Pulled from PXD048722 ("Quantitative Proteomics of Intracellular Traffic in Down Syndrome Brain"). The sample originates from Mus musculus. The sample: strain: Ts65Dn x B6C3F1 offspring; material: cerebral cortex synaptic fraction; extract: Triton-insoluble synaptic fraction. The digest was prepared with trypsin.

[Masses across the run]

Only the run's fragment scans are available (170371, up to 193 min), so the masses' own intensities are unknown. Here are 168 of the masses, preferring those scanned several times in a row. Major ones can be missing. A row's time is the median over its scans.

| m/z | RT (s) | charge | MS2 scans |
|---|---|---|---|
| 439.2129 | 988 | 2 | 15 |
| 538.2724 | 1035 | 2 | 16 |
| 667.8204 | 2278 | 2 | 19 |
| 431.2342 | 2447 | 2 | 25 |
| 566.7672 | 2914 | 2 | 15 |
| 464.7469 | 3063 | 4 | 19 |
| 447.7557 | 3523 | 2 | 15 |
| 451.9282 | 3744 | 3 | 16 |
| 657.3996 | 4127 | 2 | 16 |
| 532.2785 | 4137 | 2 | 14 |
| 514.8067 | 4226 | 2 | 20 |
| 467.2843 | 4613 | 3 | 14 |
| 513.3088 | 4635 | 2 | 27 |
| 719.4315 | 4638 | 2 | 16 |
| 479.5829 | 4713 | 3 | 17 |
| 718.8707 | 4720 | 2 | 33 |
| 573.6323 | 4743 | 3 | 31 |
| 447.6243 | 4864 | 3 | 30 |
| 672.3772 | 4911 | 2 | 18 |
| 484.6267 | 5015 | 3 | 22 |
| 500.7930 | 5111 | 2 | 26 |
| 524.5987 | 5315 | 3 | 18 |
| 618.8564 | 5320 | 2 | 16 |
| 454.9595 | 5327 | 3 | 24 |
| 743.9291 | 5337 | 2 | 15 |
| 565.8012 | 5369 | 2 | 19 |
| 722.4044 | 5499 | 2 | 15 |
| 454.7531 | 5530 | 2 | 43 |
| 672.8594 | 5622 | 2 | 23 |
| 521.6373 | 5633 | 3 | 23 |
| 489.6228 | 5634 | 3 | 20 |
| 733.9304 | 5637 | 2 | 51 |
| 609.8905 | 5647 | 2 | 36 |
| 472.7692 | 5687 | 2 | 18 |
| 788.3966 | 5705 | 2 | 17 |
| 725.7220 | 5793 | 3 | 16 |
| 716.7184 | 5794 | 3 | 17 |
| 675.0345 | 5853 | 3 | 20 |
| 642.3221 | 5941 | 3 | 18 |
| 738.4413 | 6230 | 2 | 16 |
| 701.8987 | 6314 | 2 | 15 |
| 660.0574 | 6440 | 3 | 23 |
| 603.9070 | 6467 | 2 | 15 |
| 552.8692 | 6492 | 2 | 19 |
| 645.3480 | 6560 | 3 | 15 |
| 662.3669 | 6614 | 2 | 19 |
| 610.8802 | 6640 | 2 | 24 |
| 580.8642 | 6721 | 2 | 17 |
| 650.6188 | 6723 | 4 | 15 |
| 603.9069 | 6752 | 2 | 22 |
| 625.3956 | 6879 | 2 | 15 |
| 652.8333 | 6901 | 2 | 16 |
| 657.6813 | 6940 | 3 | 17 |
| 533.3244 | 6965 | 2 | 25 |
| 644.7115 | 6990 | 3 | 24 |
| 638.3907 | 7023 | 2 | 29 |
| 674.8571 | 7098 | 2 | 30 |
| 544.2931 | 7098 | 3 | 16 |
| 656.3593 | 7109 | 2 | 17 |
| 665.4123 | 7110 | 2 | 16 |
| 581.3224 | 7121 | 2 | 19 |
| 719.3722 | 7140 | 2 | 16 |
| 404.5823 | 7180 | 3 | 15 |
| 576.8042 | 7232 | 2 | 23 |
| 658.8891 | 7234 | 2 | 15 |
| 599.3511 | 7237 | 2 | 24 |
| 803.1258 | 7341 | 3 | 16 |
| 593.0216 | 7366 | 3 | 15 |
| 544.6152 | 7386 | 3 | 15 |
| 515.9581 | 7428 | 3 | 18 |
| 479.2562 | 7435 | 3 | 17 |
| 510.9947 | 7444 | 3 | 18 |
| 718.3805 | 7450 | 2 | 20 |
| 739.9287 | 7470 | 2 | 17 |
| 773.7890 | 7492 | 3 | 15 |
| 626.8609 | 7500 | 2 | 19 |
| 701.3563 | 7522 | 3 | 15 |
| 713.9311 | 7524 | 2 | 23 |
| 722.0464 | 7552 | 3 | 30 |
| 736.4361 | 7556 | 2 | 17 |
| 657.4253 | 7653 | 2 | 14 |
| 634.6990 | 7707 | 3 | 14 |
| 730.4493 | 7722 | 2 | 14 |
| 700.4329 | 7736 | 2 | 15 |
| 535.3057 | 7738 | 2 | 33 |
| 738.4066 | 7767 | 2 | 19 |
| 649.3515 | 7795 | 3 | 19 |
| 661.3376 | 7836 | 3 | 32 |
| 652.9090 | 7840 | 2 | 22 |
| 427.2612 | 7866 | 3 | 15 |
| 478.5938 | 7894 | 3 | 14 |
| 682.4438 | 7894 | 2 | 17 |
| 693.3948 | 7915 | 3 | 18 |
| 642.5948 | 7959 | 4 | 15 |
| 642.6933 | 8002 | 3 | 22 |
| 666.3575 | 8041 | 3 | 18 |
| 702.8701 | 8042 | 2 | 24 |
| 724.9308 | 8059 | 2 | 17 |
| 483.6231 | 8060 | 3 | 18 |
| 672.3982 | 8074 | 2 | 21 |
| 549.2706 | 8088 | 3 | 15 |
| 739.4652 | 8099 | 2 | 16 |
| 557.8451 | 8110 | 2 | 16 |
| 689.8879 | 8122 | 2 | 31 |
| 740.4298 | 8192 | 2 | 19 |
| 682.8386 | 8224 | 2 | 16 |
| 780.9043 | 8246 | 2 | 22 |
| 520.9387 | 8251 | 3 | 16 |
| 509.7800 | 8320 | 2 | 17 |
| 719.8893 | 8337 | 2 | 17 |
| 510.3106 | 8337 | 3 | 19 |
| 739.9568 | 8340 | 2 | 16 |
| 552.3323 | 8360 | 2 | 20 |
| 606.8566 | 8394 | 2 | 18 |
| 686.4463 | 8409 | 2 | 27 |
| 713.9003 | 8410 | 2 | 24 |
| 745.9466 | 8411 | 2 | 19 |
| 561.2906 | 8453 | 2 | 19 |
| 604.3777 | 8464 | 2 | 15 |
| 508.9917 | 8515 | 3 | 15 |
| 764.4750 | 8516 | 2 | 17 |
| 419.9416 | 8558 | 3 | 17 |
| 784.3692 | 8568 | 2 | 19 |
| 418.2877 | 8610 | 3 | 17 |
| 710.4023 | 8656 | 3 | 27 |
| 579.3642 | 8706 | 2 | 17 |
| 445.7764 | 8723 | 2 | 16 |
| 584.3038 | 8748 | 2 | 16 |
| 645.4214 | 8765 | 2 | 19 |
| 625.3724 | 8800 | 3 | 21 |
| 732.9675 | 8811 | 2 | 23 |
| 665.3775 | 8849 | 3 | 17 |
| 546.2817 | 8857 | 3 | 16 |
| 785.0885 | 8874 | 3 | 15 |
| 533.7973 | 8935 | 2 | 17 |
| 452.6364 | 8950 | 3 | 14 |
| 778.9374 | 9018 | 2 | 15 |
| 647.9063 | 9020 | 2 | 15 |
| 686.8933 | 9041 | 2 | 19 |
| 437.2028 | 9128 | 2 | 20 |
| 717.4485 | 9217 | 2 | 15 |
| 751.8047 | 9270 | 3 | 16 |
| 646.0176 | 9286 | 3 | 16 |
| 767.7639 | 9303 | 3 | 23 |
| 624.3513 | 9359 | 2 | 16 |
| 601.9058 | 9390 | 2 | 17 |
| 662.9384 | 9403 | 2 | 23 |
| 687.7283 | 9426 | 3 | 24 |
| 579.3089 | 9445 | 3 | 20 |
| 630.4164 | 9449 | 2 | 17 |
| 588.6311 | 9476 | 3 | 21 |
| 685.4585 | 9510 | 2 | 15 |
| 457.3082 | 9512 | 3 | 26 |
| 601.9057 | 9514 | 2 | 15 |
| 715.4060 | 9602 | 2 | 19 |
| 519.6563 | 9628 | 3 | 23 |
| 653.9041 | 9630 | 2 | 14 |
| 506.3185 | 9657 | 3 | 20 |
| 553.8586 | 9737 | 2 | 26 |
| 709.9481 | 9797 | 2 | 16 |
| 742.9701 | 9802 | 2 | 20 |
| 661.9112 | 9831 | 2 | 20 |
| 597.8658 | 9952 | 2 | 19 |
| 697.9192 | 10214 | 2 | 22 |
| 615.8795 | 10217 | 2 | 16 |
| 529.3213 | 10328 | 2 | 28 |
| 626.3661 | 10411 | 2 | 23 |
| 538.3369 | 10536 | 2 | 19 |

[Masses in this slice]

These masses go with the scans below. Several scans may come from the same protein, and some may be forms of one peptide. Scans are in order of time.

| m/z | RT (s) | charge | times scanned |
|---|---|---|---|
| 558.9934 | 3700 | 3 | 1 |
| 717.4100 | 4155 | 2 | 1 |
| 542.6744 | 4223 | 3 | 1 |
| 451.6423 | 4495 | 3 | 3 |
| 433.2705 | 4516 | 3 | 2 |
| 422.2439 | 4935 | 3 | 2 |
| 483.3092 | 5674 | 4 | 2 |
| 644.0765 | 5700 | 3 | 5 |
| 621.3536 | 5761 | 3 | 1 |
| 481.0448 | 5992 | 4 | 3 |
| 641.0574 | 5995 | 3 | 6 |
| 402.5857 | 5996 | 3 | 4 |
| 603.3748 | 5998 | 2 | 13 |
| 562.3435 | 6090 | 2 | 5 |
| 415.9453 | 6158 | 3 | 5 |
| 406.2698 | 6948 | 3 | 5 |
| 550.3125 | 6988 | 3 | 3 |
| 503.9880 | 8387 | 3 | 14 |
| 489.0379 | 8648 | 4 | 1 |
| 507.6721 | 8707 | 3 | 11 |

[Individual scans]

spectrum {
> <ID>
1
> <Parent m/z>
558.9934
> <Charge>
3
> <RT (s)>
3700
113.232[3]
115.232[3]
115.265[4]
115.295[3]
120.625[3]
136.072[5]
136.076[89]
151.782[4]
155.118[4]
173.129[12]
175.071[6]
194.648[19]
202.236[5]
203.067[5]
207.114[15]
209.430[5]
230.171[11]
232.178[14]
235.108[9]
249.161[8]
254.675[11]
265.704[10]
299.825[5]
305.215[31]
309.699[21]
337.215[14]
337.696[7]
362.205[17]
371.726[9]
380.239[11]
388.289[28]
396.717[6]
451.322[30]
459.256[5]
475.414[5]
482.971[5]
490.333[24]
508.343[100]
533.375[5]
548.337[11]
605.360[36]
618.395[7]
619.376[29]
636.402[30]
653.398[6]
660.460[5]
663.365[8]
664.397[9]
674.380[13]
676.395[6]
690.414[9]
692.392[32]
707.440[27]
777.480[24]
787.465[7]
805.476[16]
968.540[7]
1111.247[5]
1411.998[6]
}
Assignments:
- 451.32: y1
- 508.34: y2
- 254.68: y2^2
- 636.40: y3
- 707.44: y4
- 490.33: b2
- 605.36: b3
- 692.39: b4
- 805.48: b5
- 968.54: b6
- 618.40: y3-18
- 619.38: y3-17
- 690.41: y4-17
- 674.38: b4-18
- 337.70: b4-18^2
- 787.47: b5-18
- 664.40: a4
- 777.48: a5
- 175.07: int(DS-28)
- 203.07: int(DS)
- 207.11: int(YA-28)
- 235.11: int(YA)
- 548.34: int(K[TMTpro]D)
- 136.08: Y immonium
- 305.22: tag ion
Leading candidate: GK[TMTpro]DSLYAQGK[TMTpro]
Est. probability: 99%

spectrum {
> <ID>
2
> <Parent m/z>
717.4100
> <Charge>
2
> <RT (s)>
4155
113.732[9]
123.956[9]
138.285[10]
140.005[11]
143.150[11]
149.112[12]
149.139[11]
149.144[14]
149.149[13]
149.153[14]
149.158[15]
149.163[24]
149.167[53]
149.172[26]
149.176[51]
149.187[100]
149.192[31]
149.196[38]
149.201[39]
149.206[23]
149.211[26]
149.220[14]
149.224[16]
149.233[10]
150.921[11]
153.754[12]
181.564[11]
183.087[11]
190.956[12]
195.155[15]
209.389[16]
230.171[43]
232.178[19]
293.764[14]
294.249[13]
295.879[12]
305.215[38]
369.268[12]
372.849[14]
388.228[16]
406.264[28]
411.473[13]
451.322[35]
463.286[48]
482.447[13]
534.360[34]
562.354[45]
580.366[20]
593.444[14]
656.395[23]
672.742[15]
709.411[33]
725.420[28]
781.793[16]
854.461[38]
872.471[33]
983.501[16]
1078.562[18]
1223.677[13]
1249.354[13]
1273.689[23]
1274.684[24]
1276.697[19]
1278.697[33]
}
Assignments:
- 451.32: y1
- 580.37: y2
- 709.41: y3
- 872.47: y4
- 406.26: b1
- 463.29: b2
- 562.35: b3
- 725.42: b4
- 854.46: b5
- 983.50: b6
- 534.36: a3
- 305.22: tag ion
Leading candidate: [TMTpro]-TGVYEEK[TMTpro]
Est. probability: 99%

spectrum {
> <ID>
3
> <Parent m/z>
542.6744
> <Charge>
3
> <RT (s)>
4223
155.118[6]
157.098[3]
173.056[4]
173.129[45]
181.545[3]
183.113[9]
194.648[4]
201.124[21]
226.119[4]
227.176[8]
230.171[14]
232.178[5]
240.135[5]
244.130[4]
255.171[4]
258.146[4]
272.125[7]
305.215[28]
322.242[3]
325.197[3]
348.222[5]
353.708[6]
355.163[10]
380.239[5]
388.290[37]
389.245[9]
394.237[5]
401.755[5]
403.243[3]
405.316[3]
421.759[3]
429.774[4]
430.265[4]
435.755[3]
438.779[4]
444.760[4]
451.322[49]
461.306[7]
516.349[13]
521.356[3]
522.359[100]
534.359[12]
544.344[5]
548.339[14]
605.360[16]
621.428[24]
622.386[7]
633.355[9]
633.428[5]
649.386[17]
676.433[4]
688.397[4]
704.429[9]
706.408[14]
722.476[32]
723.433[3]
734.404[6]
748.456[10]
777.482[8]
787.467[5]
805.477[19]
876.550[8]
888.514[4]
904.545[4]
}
Assignments:
- 451.32: y1
- 522.36: y2
- 621.43: y3
- 722.48: y4
- 201.12: b2
- 633.43: b3
- 748.46: b4
- 805.48: b5
- 403.24: b5^2
- 904.55: b6
- 183.11: b2-18
- 787.47: b5-18
- 394.24: b5-18^2
- 173.13: a2
- 777.48: a5
- 876.55: a6
- 157.10: int(GV)
- 173.06: int(DG)
- 240.14: int(GVT-18)
- 258.15: int(GVT)
- 272.13: int(DGV)
- 516.35: int(TK[TMTpro]-18)
- 534.36: int(TK[TMTpro])
- 548.34: int(K[TMTpro]D)
- 605.36: int(K[TMTpro]DG)
- 649.39: int(TK[TMTpro]D)
- 704.43: int(K[TMTpro]DGV)
- 706.41: int(TK[TMTpro]DG)
- 305.22: tag ion
Leading candidate: VTK[TMTpro]DGVTVAK[TMTpro]
Est. probability: 99%

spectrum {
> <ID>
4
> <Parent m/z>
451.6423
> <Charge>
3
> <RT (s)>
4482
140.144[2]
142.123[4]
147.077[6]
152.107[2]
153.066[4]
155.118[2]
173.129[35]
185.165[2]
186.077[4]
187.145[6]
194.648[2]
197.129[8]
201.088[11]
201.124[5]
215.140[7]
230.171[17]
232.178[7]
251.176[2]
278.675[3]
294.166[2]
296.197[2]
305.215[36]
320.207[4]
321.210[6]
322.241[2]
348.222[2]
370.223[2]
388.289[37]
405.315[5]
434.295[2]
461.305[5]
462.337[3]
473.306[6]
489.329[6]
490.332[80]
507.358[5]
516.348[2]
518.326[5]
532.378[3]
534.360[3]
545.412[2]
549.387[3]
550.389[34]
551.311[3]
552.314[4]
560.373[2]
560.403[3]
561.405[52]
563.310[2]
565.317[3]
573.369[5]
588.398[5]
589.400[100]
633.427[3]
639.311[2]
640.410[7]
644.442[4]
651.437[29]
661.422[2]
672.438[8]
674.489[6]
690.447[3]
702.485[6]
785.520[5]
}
Assignments:
- 550.39: y2
- 651.44: y3
- 490.33: b2
- 589.40: b3
- 702.49: b4
- 434.30: y1-17
- 532.38: y2-18
- 633.43: y3-18
- 473.31: b2-17
- 785.52: b5-18
- 405.32: a1
- 462.34: a2
- 561.41: a3
- 674.49: a4
- 173.13: int(TV-28)
- 187.15: int(IT-28)
- 197.13: int(IT-18)
- 201.12: int(TV)
- 215.14: int(IT)
- 305.22: tag ion
Leading candidate: K[TMTpro]GVITVK[TMTpro]
Est. probability: 45%
Competing matches: none of these (55%)

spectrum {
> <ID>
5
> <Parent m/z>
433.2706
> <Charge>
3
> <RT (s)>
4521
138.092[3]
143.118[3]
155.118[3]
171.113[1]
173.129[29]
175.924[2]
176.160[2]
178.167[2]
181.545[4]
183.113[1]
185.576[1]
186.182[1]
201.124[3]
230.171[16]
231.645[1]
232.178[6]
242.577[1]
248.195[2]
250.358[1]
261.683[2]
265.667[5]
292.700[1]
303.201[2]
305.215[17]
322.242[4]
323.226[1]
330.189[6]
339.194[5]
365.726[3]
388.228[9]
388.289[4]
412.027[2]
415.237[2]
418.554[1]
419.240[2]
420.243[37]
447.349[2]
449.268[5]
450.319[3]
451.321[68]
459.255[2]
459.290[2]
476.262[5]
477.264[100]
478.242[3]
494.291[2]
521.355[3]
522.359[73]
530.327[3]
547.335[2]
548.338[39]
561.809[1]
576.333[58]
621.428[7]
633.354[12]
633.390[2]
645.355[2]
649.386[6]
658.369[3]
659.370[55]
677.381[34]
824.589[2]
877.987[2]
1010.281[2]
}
Relative to scan 3, this peptide measures about 328.21 Da lighter. Shared peaks include scan 3's y1, y2 and y3. Shifted by that mass: that scan's b4 to 420.24 (b1 here), b5 to 477.26 (b2 here), b6 to 576.33 (b3 here).
Assignments:
- 451.32: y1
- 522.36: y2
- 261.68: y2^2
- 621.43: y3
- 420.24: b1
- 477.26: b2
- 576.33: b3
- 677.38: b4
- 459.26: b2-18
- 659.37: b4-18
- 449.27: a2
- 548.34: a3
- 649.39: a4
- 143.12: int(VA-28)
- 171.11: int(VA)
- 173.13: int(VT-28)
- 183.11: int(VT-18)
- 201.12: int(VT)
- 305.22: tag ion
Leading candidate: [TMTpro]-DGVTVAK[TMTpro]
Est. probability: 99%

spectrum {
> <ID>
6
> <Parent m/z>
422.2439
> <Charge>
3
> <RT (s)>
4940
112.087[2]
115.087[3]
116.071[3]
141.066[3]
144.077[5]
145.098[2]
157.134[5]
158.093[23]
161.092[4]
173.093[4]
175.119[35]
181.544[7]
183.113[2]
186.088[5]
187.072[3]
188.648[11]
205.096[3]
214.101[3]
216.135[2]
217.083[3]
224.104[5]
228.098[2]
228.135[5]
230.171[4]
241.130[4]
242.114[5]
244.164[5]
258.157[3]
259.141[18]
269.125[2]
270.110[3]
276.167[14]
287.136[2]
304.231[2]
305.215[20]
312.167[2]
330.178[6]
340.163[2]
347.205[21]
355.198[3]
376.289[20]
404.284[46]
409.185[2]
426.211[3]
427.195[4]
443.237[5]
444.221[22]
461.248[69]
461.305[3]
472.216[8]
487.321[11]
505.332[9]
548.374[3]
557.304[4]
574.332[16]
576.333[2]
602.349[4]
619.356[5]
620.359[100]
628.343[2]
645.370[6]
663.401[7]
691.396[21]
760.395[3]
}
Assignments:
- 175.12: y1
- 276.17: y2
- 347.21: y3
- 461.25: y4
- 574.33: y5
- 645.37: y6
- 760.40: y7
- 404.28: b1
- 505.33: b2
- 620.36: b3
- 691.40: b4
- 158.09: y1-17
- 258.16: y2-18
- 259.14: y2-17
- 330.18: y3-17
- 443.24: y4-18
- 444.22: y4-17
- 557.30: y5-17
- 628.34: y6-17
- 487.32: b2-18
- 602.35: b3-18
- 376.29: a1
- 663.40: a4
- 145.10: int(AT-28)
- 173.09: int(AT)
- 186.09: int(NA)
- 187.07: int(DA)
- 217.08: int(TD)
- 228.14: int(LN)
- 269.13: int(NAT-18)
- 287.14: int(NAT)
- 112.09: R-17 immonium
- 305.22: tag ion
Leading candidate: [TMTpro]-VTDALNATR
Est. probability: 99%

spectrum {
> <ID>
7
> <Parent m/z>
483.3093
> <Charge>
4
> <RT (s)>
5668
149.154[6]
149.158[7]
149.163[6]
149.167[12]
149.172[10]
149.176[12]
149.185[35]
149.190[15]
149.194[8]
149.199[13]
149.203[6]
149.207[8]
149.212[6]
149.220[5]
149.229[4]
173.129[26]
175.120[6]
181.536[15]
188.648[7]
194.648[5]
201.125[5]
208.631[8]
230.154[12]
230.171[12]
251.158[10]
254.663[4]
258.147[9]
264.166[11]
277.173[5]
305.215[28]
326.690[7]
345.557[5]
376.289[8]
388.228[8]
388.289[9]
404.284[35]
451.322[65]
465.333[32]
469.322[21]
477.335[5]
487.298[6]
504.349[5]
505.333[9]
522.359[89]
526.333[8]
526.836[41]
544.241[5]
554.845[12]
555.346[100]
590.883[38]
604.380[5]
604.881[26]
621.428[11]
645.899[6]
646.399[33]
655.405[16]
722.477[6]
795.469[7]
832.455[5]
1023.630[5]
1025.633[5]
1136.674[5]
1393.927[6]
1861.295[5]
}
Against scan 3, the neutral mass is about 304.21 Da heavier. Shared peaks include that scan's y1, y2, y3 and y4. Shifted by that mass, divided by the ion's charge: scan 3's b2 to 505.33, b5^2 to 555.35.
Assignments:
- 451.32: y1
- 522.36: y2
- 621.43: y3
- 722.48: y4
- 404.28: b1
- 505.33: b2
- 469.32: b3^2
- 526.84: b4^2
- 555.35: b5^2
- 604.88: b6^2
- 655.41: b7^2
- 504.35: y2-18
- 646.40: b7-18^2
- 376.29: a1
- 477.34: a2
- 173.13: int(VT-28)
- 201.13: int(VT)
- 258.15: int(GVT)
- 305.22: tag ion
Leading candidate: [TMTpro]-VTK[TMTpro]DGVTVAK[TMTpro]
Est. probability: 99%

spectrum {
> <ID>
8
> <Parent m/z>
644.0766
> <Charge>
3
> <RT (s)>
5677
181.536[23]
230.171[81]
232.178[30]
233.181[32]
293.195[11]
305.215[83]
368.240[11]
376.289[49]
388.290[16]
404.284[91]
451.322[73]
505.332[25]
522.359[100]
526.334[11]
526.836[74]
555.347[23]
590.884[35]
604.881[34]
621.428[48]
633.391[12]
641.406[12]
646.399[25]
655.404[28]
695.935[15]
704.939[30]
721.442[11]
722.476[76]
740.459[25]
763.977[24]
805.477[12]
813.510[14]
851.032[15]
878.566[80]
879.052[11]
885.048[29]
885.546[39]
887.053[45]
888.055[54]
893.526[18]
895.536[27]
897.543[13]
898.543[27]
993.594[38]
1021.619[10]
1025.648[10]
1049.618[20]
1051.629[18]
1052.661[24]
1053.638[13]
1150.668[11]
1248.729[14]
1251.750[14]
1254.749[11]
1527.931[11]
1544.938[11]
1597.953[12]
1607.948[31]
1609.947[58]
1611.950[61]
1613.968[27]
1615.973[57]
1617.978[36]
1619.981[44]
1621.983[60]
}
The same neutral mass as scan 7, at another charge and at about the same time. Recurring here: that scan's b4^2, b5^2, b6^2, b7^2, y1, y2, y3 and y4.
Assignments:
- 451.32: y1
- 522.36: y2
- 621.43: y3
- 722.48: y4
- 878.57: y6
- 993.59: y7
- 763.98: y9^2
- 404.28: b1
- 505.33: b2
- 1052.66: b4
- 526.84: b4^2
- 555.35: b5^2
- 604.88: b6^2
- 655.40: b7^2
- 704.94: b8^2
- 740.46: b9^2
- 646.40: b7-18^2
- 695.94: b8-18^2
- 376.29: a1
- 305.22: tag ion
Leading candidate: [TMTpro]-VTK[TMTpro]DGVTVAK[TMTpro]
Est. probability: 99%

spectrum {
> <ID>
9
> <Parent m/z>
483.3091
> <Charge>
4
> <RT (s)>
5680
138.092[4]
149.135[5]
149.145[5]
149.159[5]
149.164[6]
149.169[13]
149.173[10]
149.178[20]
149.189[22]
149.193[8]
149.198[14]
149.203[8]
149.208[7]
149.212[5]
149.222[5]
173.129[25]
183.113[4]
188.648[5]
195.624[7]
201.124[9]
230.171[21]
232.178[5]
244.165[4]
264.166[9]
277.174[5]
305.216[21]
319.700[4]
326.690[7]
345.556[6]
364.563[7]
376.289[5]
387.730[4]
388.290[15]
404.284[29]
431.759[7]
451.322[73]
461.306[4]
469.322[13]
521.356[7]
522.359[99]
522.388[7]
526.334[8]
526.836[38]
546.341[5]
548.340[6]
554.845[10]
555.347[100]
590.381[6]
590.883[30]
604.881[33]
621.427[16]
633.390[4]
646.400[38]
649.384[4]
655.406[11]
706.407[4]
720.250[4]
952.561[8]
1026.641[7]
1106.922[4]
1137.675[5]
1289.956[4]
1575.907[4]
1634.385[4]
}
The same neutral mass as scan 8, at another charge and at about the same time. Recurring here: that scan's b1, b4^2, b5^2, b6^2, b7^2, y1, y2 and y3.
Assignments:
- 451.32: y1
- 522.36: y2
- 621.43: y3
- 404.28: b1
- 469.32: b3^2
- 526.84: b4^2
- 555.35: b5^2
- 604.88: b6^2
- 655.41: b7^2
- 546.34: b5-18^2
- 646.40: b7-18^2
- 376.29: a1
- 173.13: int(VT-28)
- 183.11: int(VT-18)
- 201.12: int(VT)
- 548.34: int(K[TMTpro]D)
- 649.38: int(TK[TMTpro]D)
- 706.41: int(TK[TMTpro]DG)
- 305.22: tag ion
Leading candidate: [TMTpro]-VTK[TMTpro]DGVTVAK[TMTpro]
Est. probability: 99%

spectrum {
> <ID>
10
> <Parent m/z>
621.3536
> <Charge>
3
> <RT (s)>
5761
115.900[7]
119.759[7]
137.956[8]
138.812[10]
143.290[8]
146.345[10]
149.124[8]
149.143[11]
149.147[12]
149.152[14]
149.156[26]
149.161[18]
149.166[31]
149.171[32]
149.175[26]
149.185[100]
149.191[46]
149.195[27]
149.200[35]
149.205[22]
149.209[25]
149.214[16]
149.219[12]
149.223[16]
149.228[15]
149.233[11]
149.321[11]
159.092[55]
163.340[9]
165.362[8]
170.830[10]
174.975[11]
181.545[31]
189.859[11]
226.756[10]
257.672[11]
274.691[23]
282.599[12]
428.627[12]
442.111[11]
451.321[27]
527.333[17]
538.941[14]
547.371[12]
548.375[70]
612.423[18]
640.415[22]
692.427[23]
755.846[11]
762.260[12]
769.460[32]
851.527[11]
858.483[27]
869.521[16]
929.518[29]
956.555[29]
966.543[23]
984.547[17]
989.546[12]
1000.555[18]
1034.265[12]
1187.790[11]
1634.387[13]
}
Assignments:
- 451.32: y1
- 548.38: y2
- 274.69: y2^2
- 692.43: y4
- 527.33: b5
- 640.42: b6
- 769.46: b7
- 984.55: b9
- 966.54: b9-18
- 612.42: a6
- 956.56: a9
- 159.09: W immonium
Leading candidate: GRTVIIEQSWGSPK[TMTpro]
Est. probability: 99%

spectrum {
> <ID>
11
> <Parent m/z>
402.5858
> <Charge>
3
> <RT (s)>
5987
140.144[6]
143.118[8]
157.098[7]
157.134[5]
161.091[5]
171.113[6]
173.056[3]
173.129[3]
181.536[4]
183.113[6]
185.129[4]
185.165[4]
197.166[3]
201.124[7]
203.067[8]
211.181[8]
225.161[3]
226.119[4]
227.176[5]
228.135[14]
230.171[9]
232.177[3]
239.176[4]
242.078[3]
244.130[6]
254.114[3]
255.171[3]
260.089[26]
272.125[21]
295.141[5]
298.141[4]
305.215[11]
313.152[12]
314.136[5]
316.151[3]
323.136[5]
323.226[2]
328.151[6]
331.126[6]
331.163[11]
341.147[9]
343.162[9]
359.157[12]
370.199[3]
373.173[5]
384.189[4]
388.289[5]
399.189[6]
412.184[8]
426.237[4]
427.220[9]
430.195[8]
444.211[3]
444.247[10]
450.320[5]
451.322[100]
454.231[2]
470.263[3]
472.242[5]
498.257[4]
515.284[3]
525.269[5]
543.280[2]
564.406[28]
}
Assignments:
- 451.32: y1
- 564.41: y2
- 201.12: b2
- 316.15: b3
- 373.17: b4
- 472.24: b5
- 543.28: b6
- 183.11: b2-18
- 298.14: b3-18
- 454.23: b5-18
- 525.27: b6-18
- 173.13: a2
- 444.25: a5
- 515.28: a6
- 228.14: int(GVA)
- 242.08: int(SDG-18)
- 260.09: int(SDG)
- 272.13: int(DGV)
- 343.16: int(DGVA)
- 359.16: int(SDGV)
- 305.22: tag ion
Leading candidate: LSDGVAVLK[TMTpro]
Est. probability: 99%

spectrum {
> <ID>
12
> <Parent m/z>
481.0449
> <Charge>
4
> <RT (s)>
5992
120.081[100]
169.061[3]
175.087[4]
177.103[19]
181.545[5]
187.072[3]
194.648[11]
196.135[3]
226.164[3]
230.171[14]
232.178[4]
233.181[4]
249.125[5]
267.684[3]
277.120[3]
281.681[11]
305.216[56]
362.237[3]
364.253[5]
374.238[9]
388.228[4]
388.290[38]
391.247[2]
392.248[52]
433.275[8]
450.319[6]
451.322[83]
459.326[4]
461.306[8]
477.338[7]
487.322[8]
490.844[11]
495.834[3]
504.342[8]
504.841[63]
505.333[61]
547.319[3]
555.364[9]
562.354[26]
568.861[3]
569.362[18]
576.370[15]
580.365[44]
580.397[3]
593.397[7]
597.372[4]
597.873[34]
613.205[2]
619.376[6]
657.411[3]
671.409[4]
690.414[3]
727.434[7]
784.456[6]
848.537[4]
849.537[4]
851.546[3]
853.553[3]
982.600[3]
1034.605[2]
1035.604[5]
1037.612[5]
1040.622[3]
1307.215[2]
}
Assignments:
- 451.32: y1
- 226.16: y1^2
- 580.37: y2
- 727.43: y3
- 784.46: y4
- 392.25: b1
- 505.33: b2
- 576.37: b3
- 504.84: b4^2
- 569.36: b5^2
- 597.87: b6^2
- 671.41: b7^2
- 562.35: y2-18
- 281.68: y2-18^2
- 487.32: b2-18
- 495.83: b4-18^2
- 364.25: a1
- 477.34: a2
- 169.06: int(EG-18)
- 187.07: int(EG)
- 249.13: int(FE-28)
- 277.12: int(FE)
- 619.38: int(K[TMTpro]EG)
- 690.41: int(AK[TMTpro]EG)
- 120.08: F immonium
- 305.22: tag ion
Leading candidate: [TMTpro]-SIAK[TMTpro]EGFEK[TMTpro]
Est. probability: 99%

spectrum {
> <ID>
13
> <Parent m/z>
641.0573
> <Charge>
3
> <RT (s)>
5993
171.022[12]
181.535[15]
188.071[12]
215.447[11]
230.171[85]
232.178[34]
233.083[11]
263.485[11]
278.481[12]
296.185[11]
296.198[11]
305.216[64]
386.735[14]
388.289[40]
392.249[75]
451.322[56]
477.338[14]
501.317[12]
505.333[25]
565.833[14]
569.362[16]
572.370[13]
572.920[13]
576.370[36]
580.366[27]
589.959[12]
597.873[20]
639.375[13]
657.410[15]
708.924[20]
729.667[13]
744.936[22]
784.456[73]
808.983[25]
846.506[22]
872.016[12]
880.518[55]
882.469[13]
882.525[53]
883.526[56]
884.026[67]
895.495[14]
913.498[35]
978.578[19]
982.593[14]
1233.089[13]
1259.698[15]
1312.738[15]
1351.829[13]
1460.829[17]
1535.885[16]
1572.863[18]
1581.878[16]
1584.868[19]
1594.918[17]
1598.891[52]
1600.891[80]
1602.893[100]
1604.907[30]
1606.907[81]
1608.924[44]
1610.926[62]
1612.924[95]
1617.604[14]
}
The same neutral mass as scan 12, at another charge and at about the same time. Shared peaks include scan 12's b1, b2, b3, b5^2, b6^2, y1, y2 and y4.
Assignments:
- 451.32: y1
- 580.37: y2
- 784.46: y4
- 913.50: y5
- 708.92: y7^2
- 392.25: b1
- 505.33: b2
- 576.37: b3
- 569.36: b5^2
- 597.87: b6^2
- 895.50: y5-18
- 477.34: a2
- 305.22: tag ion
Leading candidate: [TMTpro]-SIAK[TMTpro]EGFEK[TMTpro]
Est. probability: 99%

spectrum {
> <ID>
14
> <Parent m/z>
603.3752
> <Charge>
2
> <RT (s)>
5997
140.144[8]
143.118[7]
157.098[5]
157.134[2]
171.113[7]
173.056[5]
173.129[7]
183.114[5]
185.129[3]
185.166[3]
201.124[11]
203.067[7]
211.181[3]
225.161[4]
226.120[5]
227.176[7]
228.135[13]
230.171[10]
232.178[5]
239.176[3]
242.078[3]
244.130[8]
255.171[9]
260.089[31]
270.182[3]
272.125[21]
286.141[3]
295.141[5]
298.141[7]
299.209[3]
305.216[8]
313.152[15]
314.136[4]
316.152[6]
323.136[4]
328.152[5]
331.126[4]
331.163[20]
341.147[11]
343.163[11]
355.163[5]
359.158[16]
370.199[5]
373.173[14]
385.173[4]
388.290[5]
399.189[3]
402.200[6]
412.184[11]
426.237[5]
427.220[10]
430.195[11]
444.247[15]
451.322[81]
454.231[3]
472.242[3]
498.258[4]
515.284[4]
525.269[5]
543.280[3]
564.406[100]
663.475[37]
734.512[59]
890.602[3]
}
Same neutral mass as scan 11, in a different charge state and at about the same time. Shared peaks include that scan's b2, b3, b4, b5, b6, y1 and y2.
Assignments:
- 451.32: y1
- 564.41: y2
- 663.48: y3
- 734.51: y4
- 890.60: y6
- 201.12: b2
- 316.15: b3
- 373.17: b4
- 472.24: b5
- 543.28: b6
- 183.11: b2-18
- 298.14: b3-18
- 355.16: b4-18
- 454.23: b5-18
- 525.27: b6-18
- 173.13: a2
- 444.25: a5
- 515.28: a6
- 143.12: int(VA-28)
- 157.10: int(GV)
- 171.11: int(VA)
- 173.06: int(DG)
- 203.07: int(SD)
- 228.14: int(GVA)
- 242.08: int(SDG-18)
- 260.09: int(SDG)
- 270.18: int(VAV)
- 272.13: int(DGV)
- 343.16: int(DGVA)
- 359.16: int(SDGV)
- 305.22: tag ion
Leading candidate: LSDGVAVLK[TMTpro]
Est. probability: 99%

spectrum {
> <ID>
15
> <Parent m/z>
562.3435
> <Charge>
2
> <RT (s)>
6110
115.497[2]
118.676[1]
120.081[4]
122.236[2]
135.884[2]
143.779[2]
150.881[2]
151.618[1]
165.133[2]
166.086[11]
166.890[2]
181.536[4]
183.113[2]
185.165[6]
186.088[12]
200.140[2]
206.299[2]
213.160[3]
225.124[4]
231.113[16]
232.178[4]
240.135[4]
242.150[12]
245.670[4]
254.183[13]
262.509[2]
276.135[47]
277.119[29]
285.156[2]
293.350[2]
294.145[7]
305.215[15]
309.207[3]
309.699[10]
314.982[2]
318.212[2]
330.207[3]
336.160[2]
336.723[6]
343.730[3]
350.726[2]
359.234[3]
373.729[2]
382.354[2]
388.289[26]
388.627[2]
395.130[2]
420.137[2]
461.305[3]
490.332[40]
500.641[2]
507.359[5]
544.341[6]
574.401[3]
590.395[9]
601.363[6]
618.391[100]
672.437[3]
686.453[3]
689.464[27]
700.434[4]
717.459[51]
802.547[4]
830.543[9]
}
Assignments:
- 166.09: y1
- 294.15: y2
- 490.33: b2
- 618.39: b3
- 717.46: b4
- 359.23: b4^2
- 830.54: b5
- 276.14: y2-18
- 277.12: y2-17
- 601.36: b3-17
- 700.43: b4-17
- 590.40: a3
- 689.46: a4
- 802.55: a5
- 185.17: int(VI-28)
- 186.09: int(GQ)
- 213.16: int(VI)
- 242.15: int(IQ)
- 285.16: int(GQV)
- 120.08: F immonium
- 305.22: tag ion
Leading candidate: K[TMTpro]GQVIQF
Est. probability: 60%
Competing matches: none of these (40%)

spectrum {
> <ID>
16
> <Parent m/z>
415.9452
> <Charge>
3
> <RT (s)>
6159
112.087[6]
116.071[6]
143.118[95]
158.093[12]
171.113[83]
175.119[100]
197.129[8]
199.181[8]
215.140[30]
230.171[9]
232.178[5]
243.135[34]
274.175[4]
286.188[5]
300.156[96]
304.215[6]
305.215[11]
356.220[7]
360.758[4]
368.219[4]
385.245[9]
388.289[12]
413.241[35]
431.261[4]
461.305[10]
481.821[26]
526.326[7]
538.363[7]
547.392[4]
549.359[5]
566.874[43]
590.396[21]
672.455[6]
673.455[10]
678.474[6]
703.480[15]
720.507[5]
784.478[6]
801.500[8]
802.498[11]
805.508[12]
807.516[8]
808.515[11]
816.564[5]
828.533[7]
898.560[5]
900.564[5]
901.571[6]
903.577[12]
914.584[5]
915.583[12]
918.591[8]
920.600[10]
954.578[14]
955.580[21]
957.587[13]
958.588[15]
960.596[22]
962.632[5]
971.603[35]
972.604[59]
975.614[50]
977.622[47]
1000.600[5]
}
Assignments:
- 175.12: y1
- 304.22: y2^2
- 720.51: y3
- 360.76: y3^2
- 962.63: y5
- 481.82: y5^2
- 538.36: y6^2
- 566.87: y7^2
- 171.11: b2
- 413.24: b4
- 526.33: b5
- 158.09: y1-17
- 590.40: y2-17
- 703.48: y3-17
- 816.56: y4-17
- 143.12: a2
- 385.25: a4
- 300.16: int(GIE)
- 356.22: int(IEI)
- 112.09: R-17 immonium
- 305.22: tag ion
Leading candidate: IGIEIIK[TMTpro]R
Est. probability: 99%

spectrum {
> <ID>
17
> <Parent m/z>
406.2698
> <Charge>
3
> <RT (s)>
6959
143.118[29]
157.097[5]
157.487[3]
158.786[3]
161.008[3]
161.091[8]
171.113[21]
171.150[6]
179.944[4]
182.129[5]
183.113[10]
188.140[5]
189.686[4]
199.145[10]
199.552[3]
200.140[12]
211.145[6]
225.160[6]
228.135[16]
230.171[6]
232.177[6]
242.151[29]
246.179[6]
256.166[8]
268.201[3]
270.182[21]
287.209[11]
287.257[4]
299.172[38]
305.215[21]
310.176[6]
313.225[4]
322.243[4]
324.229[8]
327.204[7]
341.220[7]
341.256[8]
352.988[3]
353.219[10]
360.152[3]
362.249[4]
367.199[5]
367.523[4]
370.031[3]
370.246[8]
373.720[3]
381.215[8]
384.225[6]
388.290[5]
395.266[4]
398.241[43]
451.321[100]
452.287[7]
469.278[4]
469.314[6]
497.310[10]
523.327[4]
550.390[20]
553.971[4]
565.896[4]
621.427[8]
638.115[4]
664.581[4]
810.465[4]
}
Assignments:
- 451.32: y1
- 550.39: y2
- 621.43: y3
- 157.10: b2
- 270.18: b3
- 398.24: b4
- 497.31: b5
- 381.22: b4-17
- 370.25: a4
- 469.31: a5
- 299.17: int(GLQ)
- 327.20: int(QVV)
- 341.22: int(LQV)
- 305.22: tag ion
Leading candidate: VGLQVVAVK[TMTpro]
Est. probability: 99%

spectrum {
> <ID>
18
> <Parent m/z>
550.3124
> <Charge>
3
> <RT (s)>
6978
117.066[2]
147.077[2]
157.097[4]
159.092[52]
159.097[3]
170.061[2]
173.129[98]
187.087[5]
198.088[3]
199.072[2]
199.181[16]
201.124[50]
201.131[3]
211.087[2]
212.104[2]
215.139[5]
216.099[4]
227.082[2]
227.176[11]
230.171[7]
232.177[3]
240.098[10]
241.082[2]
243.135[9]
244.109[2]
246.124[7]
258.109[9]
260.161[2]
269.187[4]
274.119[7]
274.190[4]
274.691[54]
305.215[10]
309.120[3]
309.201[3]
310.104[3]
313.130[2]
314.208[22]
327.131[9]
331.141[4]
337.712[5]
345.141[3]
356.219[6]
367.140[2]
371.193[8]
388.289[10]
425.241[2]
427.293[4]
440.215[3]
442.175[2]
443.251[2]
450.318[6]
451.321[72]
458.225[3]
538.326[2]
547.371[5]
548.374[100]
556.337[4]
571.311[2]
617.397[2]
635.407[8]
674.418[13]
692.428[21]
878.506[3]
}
Compared with scan 10, this peptide measures about 213.12 Da lighter. Shared peaks include that scan's y1, y2, y2^2 and y4. Shifted by that mass: scan 10's b5 to 314.21 (b3 here), b6 to 427.29 (b4 here), b7 to 556.34 (b5 here).
Assignments:
- 451.32: y1
- 548.37: y2
- 274.69: y2^2
- 635.41: y3
- 692.43: y4
- 878.51: y5
- 201.12: b2
- 314.21: b3
- 427.29: b4
- 556.34: b5
- 617.40: y3-18
- 309.20: y3-18^2
- 674.42: y4-18
- 337.71: y4-18^2
- 538.33: b5-18
- 173.13: a2
- 198.09: int(QS-18)
- 199.18: int(II-28)
- 215.14: int(IE-28)
- 216.10: int(QS)
- 227.18: int(II)
- 240.10: int(EQ-18)
- 243.14: int(IE)
- 244.11: int(WG)
- 246.12: int(SW-28)
- 258.11: int(EQ)
- 274.12: int(SW)
- 313.13: int(SWG-18)
- 327.13: int(EQS-18)
- 331.14: int(SWG)
- 345.14: int(EQS)
- 356.22: int(IIE)
- 371.19: int(IEQ)
- 458.23: int(IEQS)
- 159.09: W immonium
- 305.22: tag ion
Leading candidate: TVIIEQSWGSPK[TMTpro]
Est. probability: 99%

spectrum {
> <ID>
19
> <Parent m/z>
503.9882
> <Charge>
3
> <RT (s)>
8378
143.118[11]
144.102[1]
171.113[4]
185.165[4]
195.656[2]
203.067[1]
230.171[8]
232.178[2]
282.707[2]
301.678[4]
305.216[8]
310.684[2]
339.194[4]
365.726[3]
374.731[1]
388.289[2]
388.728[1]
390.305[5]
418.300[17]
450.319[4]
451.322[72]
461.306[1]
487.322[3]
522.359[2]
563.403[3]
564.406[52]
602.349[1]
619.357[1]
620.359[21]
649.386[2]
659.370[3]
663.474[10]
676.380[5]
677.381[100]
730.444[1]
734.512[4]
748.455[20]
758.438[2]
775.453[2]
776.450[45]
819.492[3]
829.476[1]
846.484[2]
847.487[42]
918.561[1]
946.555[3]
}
Compared with scan 14, the neutral mass is about 304.21 Da heavier. The peaks in common include scan 14's y1, y2, y3 and y4. Shifted by that mass: that scan's b3 to 620.36, b4 to 677.38, b5 to 776.45, b6 to 847.49.
Assignments:
- 451.32: y1
- 564.41: y2
- 282.71: y2^2
- 663.47: y3
- 734.51: y4
- 418.30: b1
- 620.36: b3
- 677.38: b4
- 776.45: b5
- 847.49: b6
- 946.56: b7
- 487.32: b2-18
- 602.35: b3-18
- 659.37: b4-18
- 758.44: b5-18
- 829.48: b6-18
- 390.31: a1
- 649.39: a4
- 748.46: a5
- 819.49: a6
- 918.56: a7
- 143.12: int(VA-28)
- 171.11: int(VA)
- 203.07: int(SD)
- 305.22: tag ion
Leading candidate: [TMTpro]-LSDGVAVLK[TMTpro]
Est. probability: 99%

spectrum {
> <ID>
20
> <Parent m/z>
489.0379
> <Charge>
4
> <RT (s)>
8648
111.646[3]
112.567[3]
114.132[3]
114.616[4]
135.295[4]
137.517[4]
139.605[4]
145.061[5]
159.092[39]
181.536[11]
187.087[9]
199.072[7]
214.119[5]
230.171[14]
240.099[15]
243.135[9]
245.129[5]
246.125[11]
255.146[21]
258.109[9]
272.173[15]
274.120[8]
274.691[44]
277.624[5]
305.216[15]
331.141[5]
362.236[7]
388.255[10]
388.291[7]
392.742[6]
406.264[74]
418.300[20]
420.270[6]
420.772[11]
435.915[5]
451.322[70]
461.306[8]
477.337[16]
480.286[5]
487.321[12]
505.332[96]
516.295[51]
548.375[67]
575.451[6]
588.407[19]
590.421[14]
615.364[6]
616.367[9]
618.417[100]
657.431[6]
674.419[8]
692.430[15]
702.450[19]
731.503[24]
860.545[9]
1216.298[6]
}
Against scan 18, this peptide measures about 304.21 Da heavier. Recurring here: scan 18's y1, y2, y2^2 and y4. Shifted by that mass: scan 18's b2 to 505.33, b3 to 618.42, b4 to 731.50, b5 to 860.55.
Assignments:
- 451.32: y1
- 548.38: y2
- 274.69: y2^2
- 692.43: y4
- 406.26: b1
- 505.33: b2
- 618.42: b3
- 731.50: b4
- 860.55: b5
- 674.42: y4-18
- 487.32: b2-18
- 477.34: a2
- 590.42: a3
- 145.06: int(GS)
- 240.10: int(EQ-18)
- 243.14: int(IE)
- 246.13: int(SW-28)
- 258.11: int(EQ)
- 274.12: int(SW)
- 331.14: int(SWG)
- 159.09: W immonium
- 305.22: tag ion
Leading candidate: [TMTpro]-TVIIEQSWGSPK[TMTpro]
Est. probability: 99%

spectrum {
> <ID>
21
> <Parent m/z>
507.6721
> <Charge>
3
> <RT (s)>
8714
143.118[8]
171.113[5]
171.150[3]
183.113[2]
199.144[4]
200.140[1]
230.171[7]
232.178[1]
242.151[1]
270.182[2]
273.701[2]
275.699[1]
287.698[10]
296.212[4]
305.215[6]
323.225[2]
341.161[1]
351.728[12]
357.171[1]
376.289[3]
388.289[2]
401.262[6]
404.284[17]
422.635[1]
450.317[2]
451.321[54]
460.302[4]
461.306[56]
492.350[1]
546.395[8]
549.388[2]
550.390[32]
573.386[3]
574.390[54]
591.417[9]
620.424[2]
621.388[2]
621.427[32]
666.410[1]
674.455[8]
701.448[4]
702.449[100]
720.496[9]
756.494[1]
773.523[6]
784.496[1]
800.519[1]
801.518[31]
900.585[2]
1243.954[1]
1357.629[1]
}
Compared with scan 17, this peptide measures about 304.21 Da heavier. Shared peaks include scan 17's y1, y2 and y3. Shifted by that mass: that scan's b2 to 461.31, b3 to 574.39, b4 to 702.45, b5 to 801.52.
Assignments:
- 451.32: y1
- 550.39: y2
- 275.70: y2^2
- 621.43: y3
- 720.50: y4
- 404.28: b1
- 461.31: b2
- 574.39: b3
- 702.45: b4
- 801.52: b5
- 900.59: b6
- 784.50: b5-17
- 376.29: a1
- 546.40: a3
- 674.46: a4
- 773.52: a5
- 143.12: int(GL-28)
- 171.11: int(GL)
- 171.15: int(VV-28)
- 199.14: int(VV)
- 242.15: int(LQ)
- 270.18: int(VVA)
- 305.22: tag ion
Leading candidate: [TMTpro]-VGLQVVAVK[TMTpro]
Est. probability: 99%

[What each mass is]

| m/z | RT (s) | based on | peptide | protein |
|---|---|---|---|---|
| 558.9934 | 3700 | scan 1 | GK[TMTpro]DSLYAQGK[TMTpro] | Rpl36a |
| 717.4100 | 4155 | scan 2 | [TMTpro]-TGVYEEK[TMTpro] | Canx |
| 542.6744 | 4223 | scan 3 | VTK[TMTpro]DGVTVAK[TMTpro] | Hspd1 |
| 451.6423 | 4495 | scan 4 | K[TMTpro]GVITVK[TMTpro] (only a guess) | Hspd1, if the peptide is right |
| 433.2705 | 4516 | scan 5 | [TMTpro]-DGVTVAK[TMTpro] | Hspd1 |
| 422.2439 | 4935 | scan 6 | [TMTpro]-VTDALNATR | Hspd1 |
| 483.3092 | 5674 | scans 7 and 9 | [TMTpro]-VTK[TMTpro]DGVTVAK[TMTpro] | Hspd1 |
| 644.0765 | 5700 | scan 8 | [TMTpro]-VTK[TMTpro]DGVTVAK[TMTpro] | Hspd1 |
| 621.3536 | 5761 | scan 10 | GRTVIIEQSWGSPK[TMTpro] | Hspd1 |
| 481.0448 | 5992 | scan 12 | [TMTpro]-SIAK[TMTpro]EGFEK[TMTpro] | Hspd1 |
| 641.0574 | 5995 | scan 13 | [TMTpro]-SIAK[TMTpro]EGFEK[TMTpro] | Hspd1 |
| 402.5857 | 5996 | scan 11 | LSDGVAVLK[TMTpro] | Hspd1 |
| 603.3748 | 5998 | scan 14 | LSDGVAVLK[TMTpro] | Hspd1 |
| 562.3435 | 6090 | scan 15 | K[TMTpro]GQVIQF (uncertain) | Rpl36a, if the peptide is right |
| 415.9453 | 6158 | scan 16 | IGIEIIK[TMTpro]R | Hspd1 |
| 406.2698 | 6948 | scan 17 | VGLQVVAVK[TMTpro] | Hspd1 |
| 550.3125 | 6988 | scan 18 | TVIIEQSWGSPK[TMTpro] | Hspd1 |
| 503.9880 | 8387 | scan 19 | [TMTpro]-LSDGVAVLK[TMTpro] | Hspd1 |
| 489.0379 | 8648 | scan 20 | [TMTpro]-TVIIEQSWGSPK[TMTpro] | Hspd1 |
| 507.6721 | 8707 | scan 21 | [TMTpro]-VGLQVVAVK[TMTpro] | Hspd1 |

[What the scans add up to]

- Scans 3, 5, 6, 7, 8, 9, 10, 11, 12, 13, 14, 16, 17, 18, 19, 20 and 21: 9 peptides of 60 kDa heat shock protein, mitochondrial (Hspd1, P63038). These scans cover residues 59-82, 122-130, 293-301, 397-405, 421-429 and 463-470 of its 573 residues. Scan 4 may belong here too.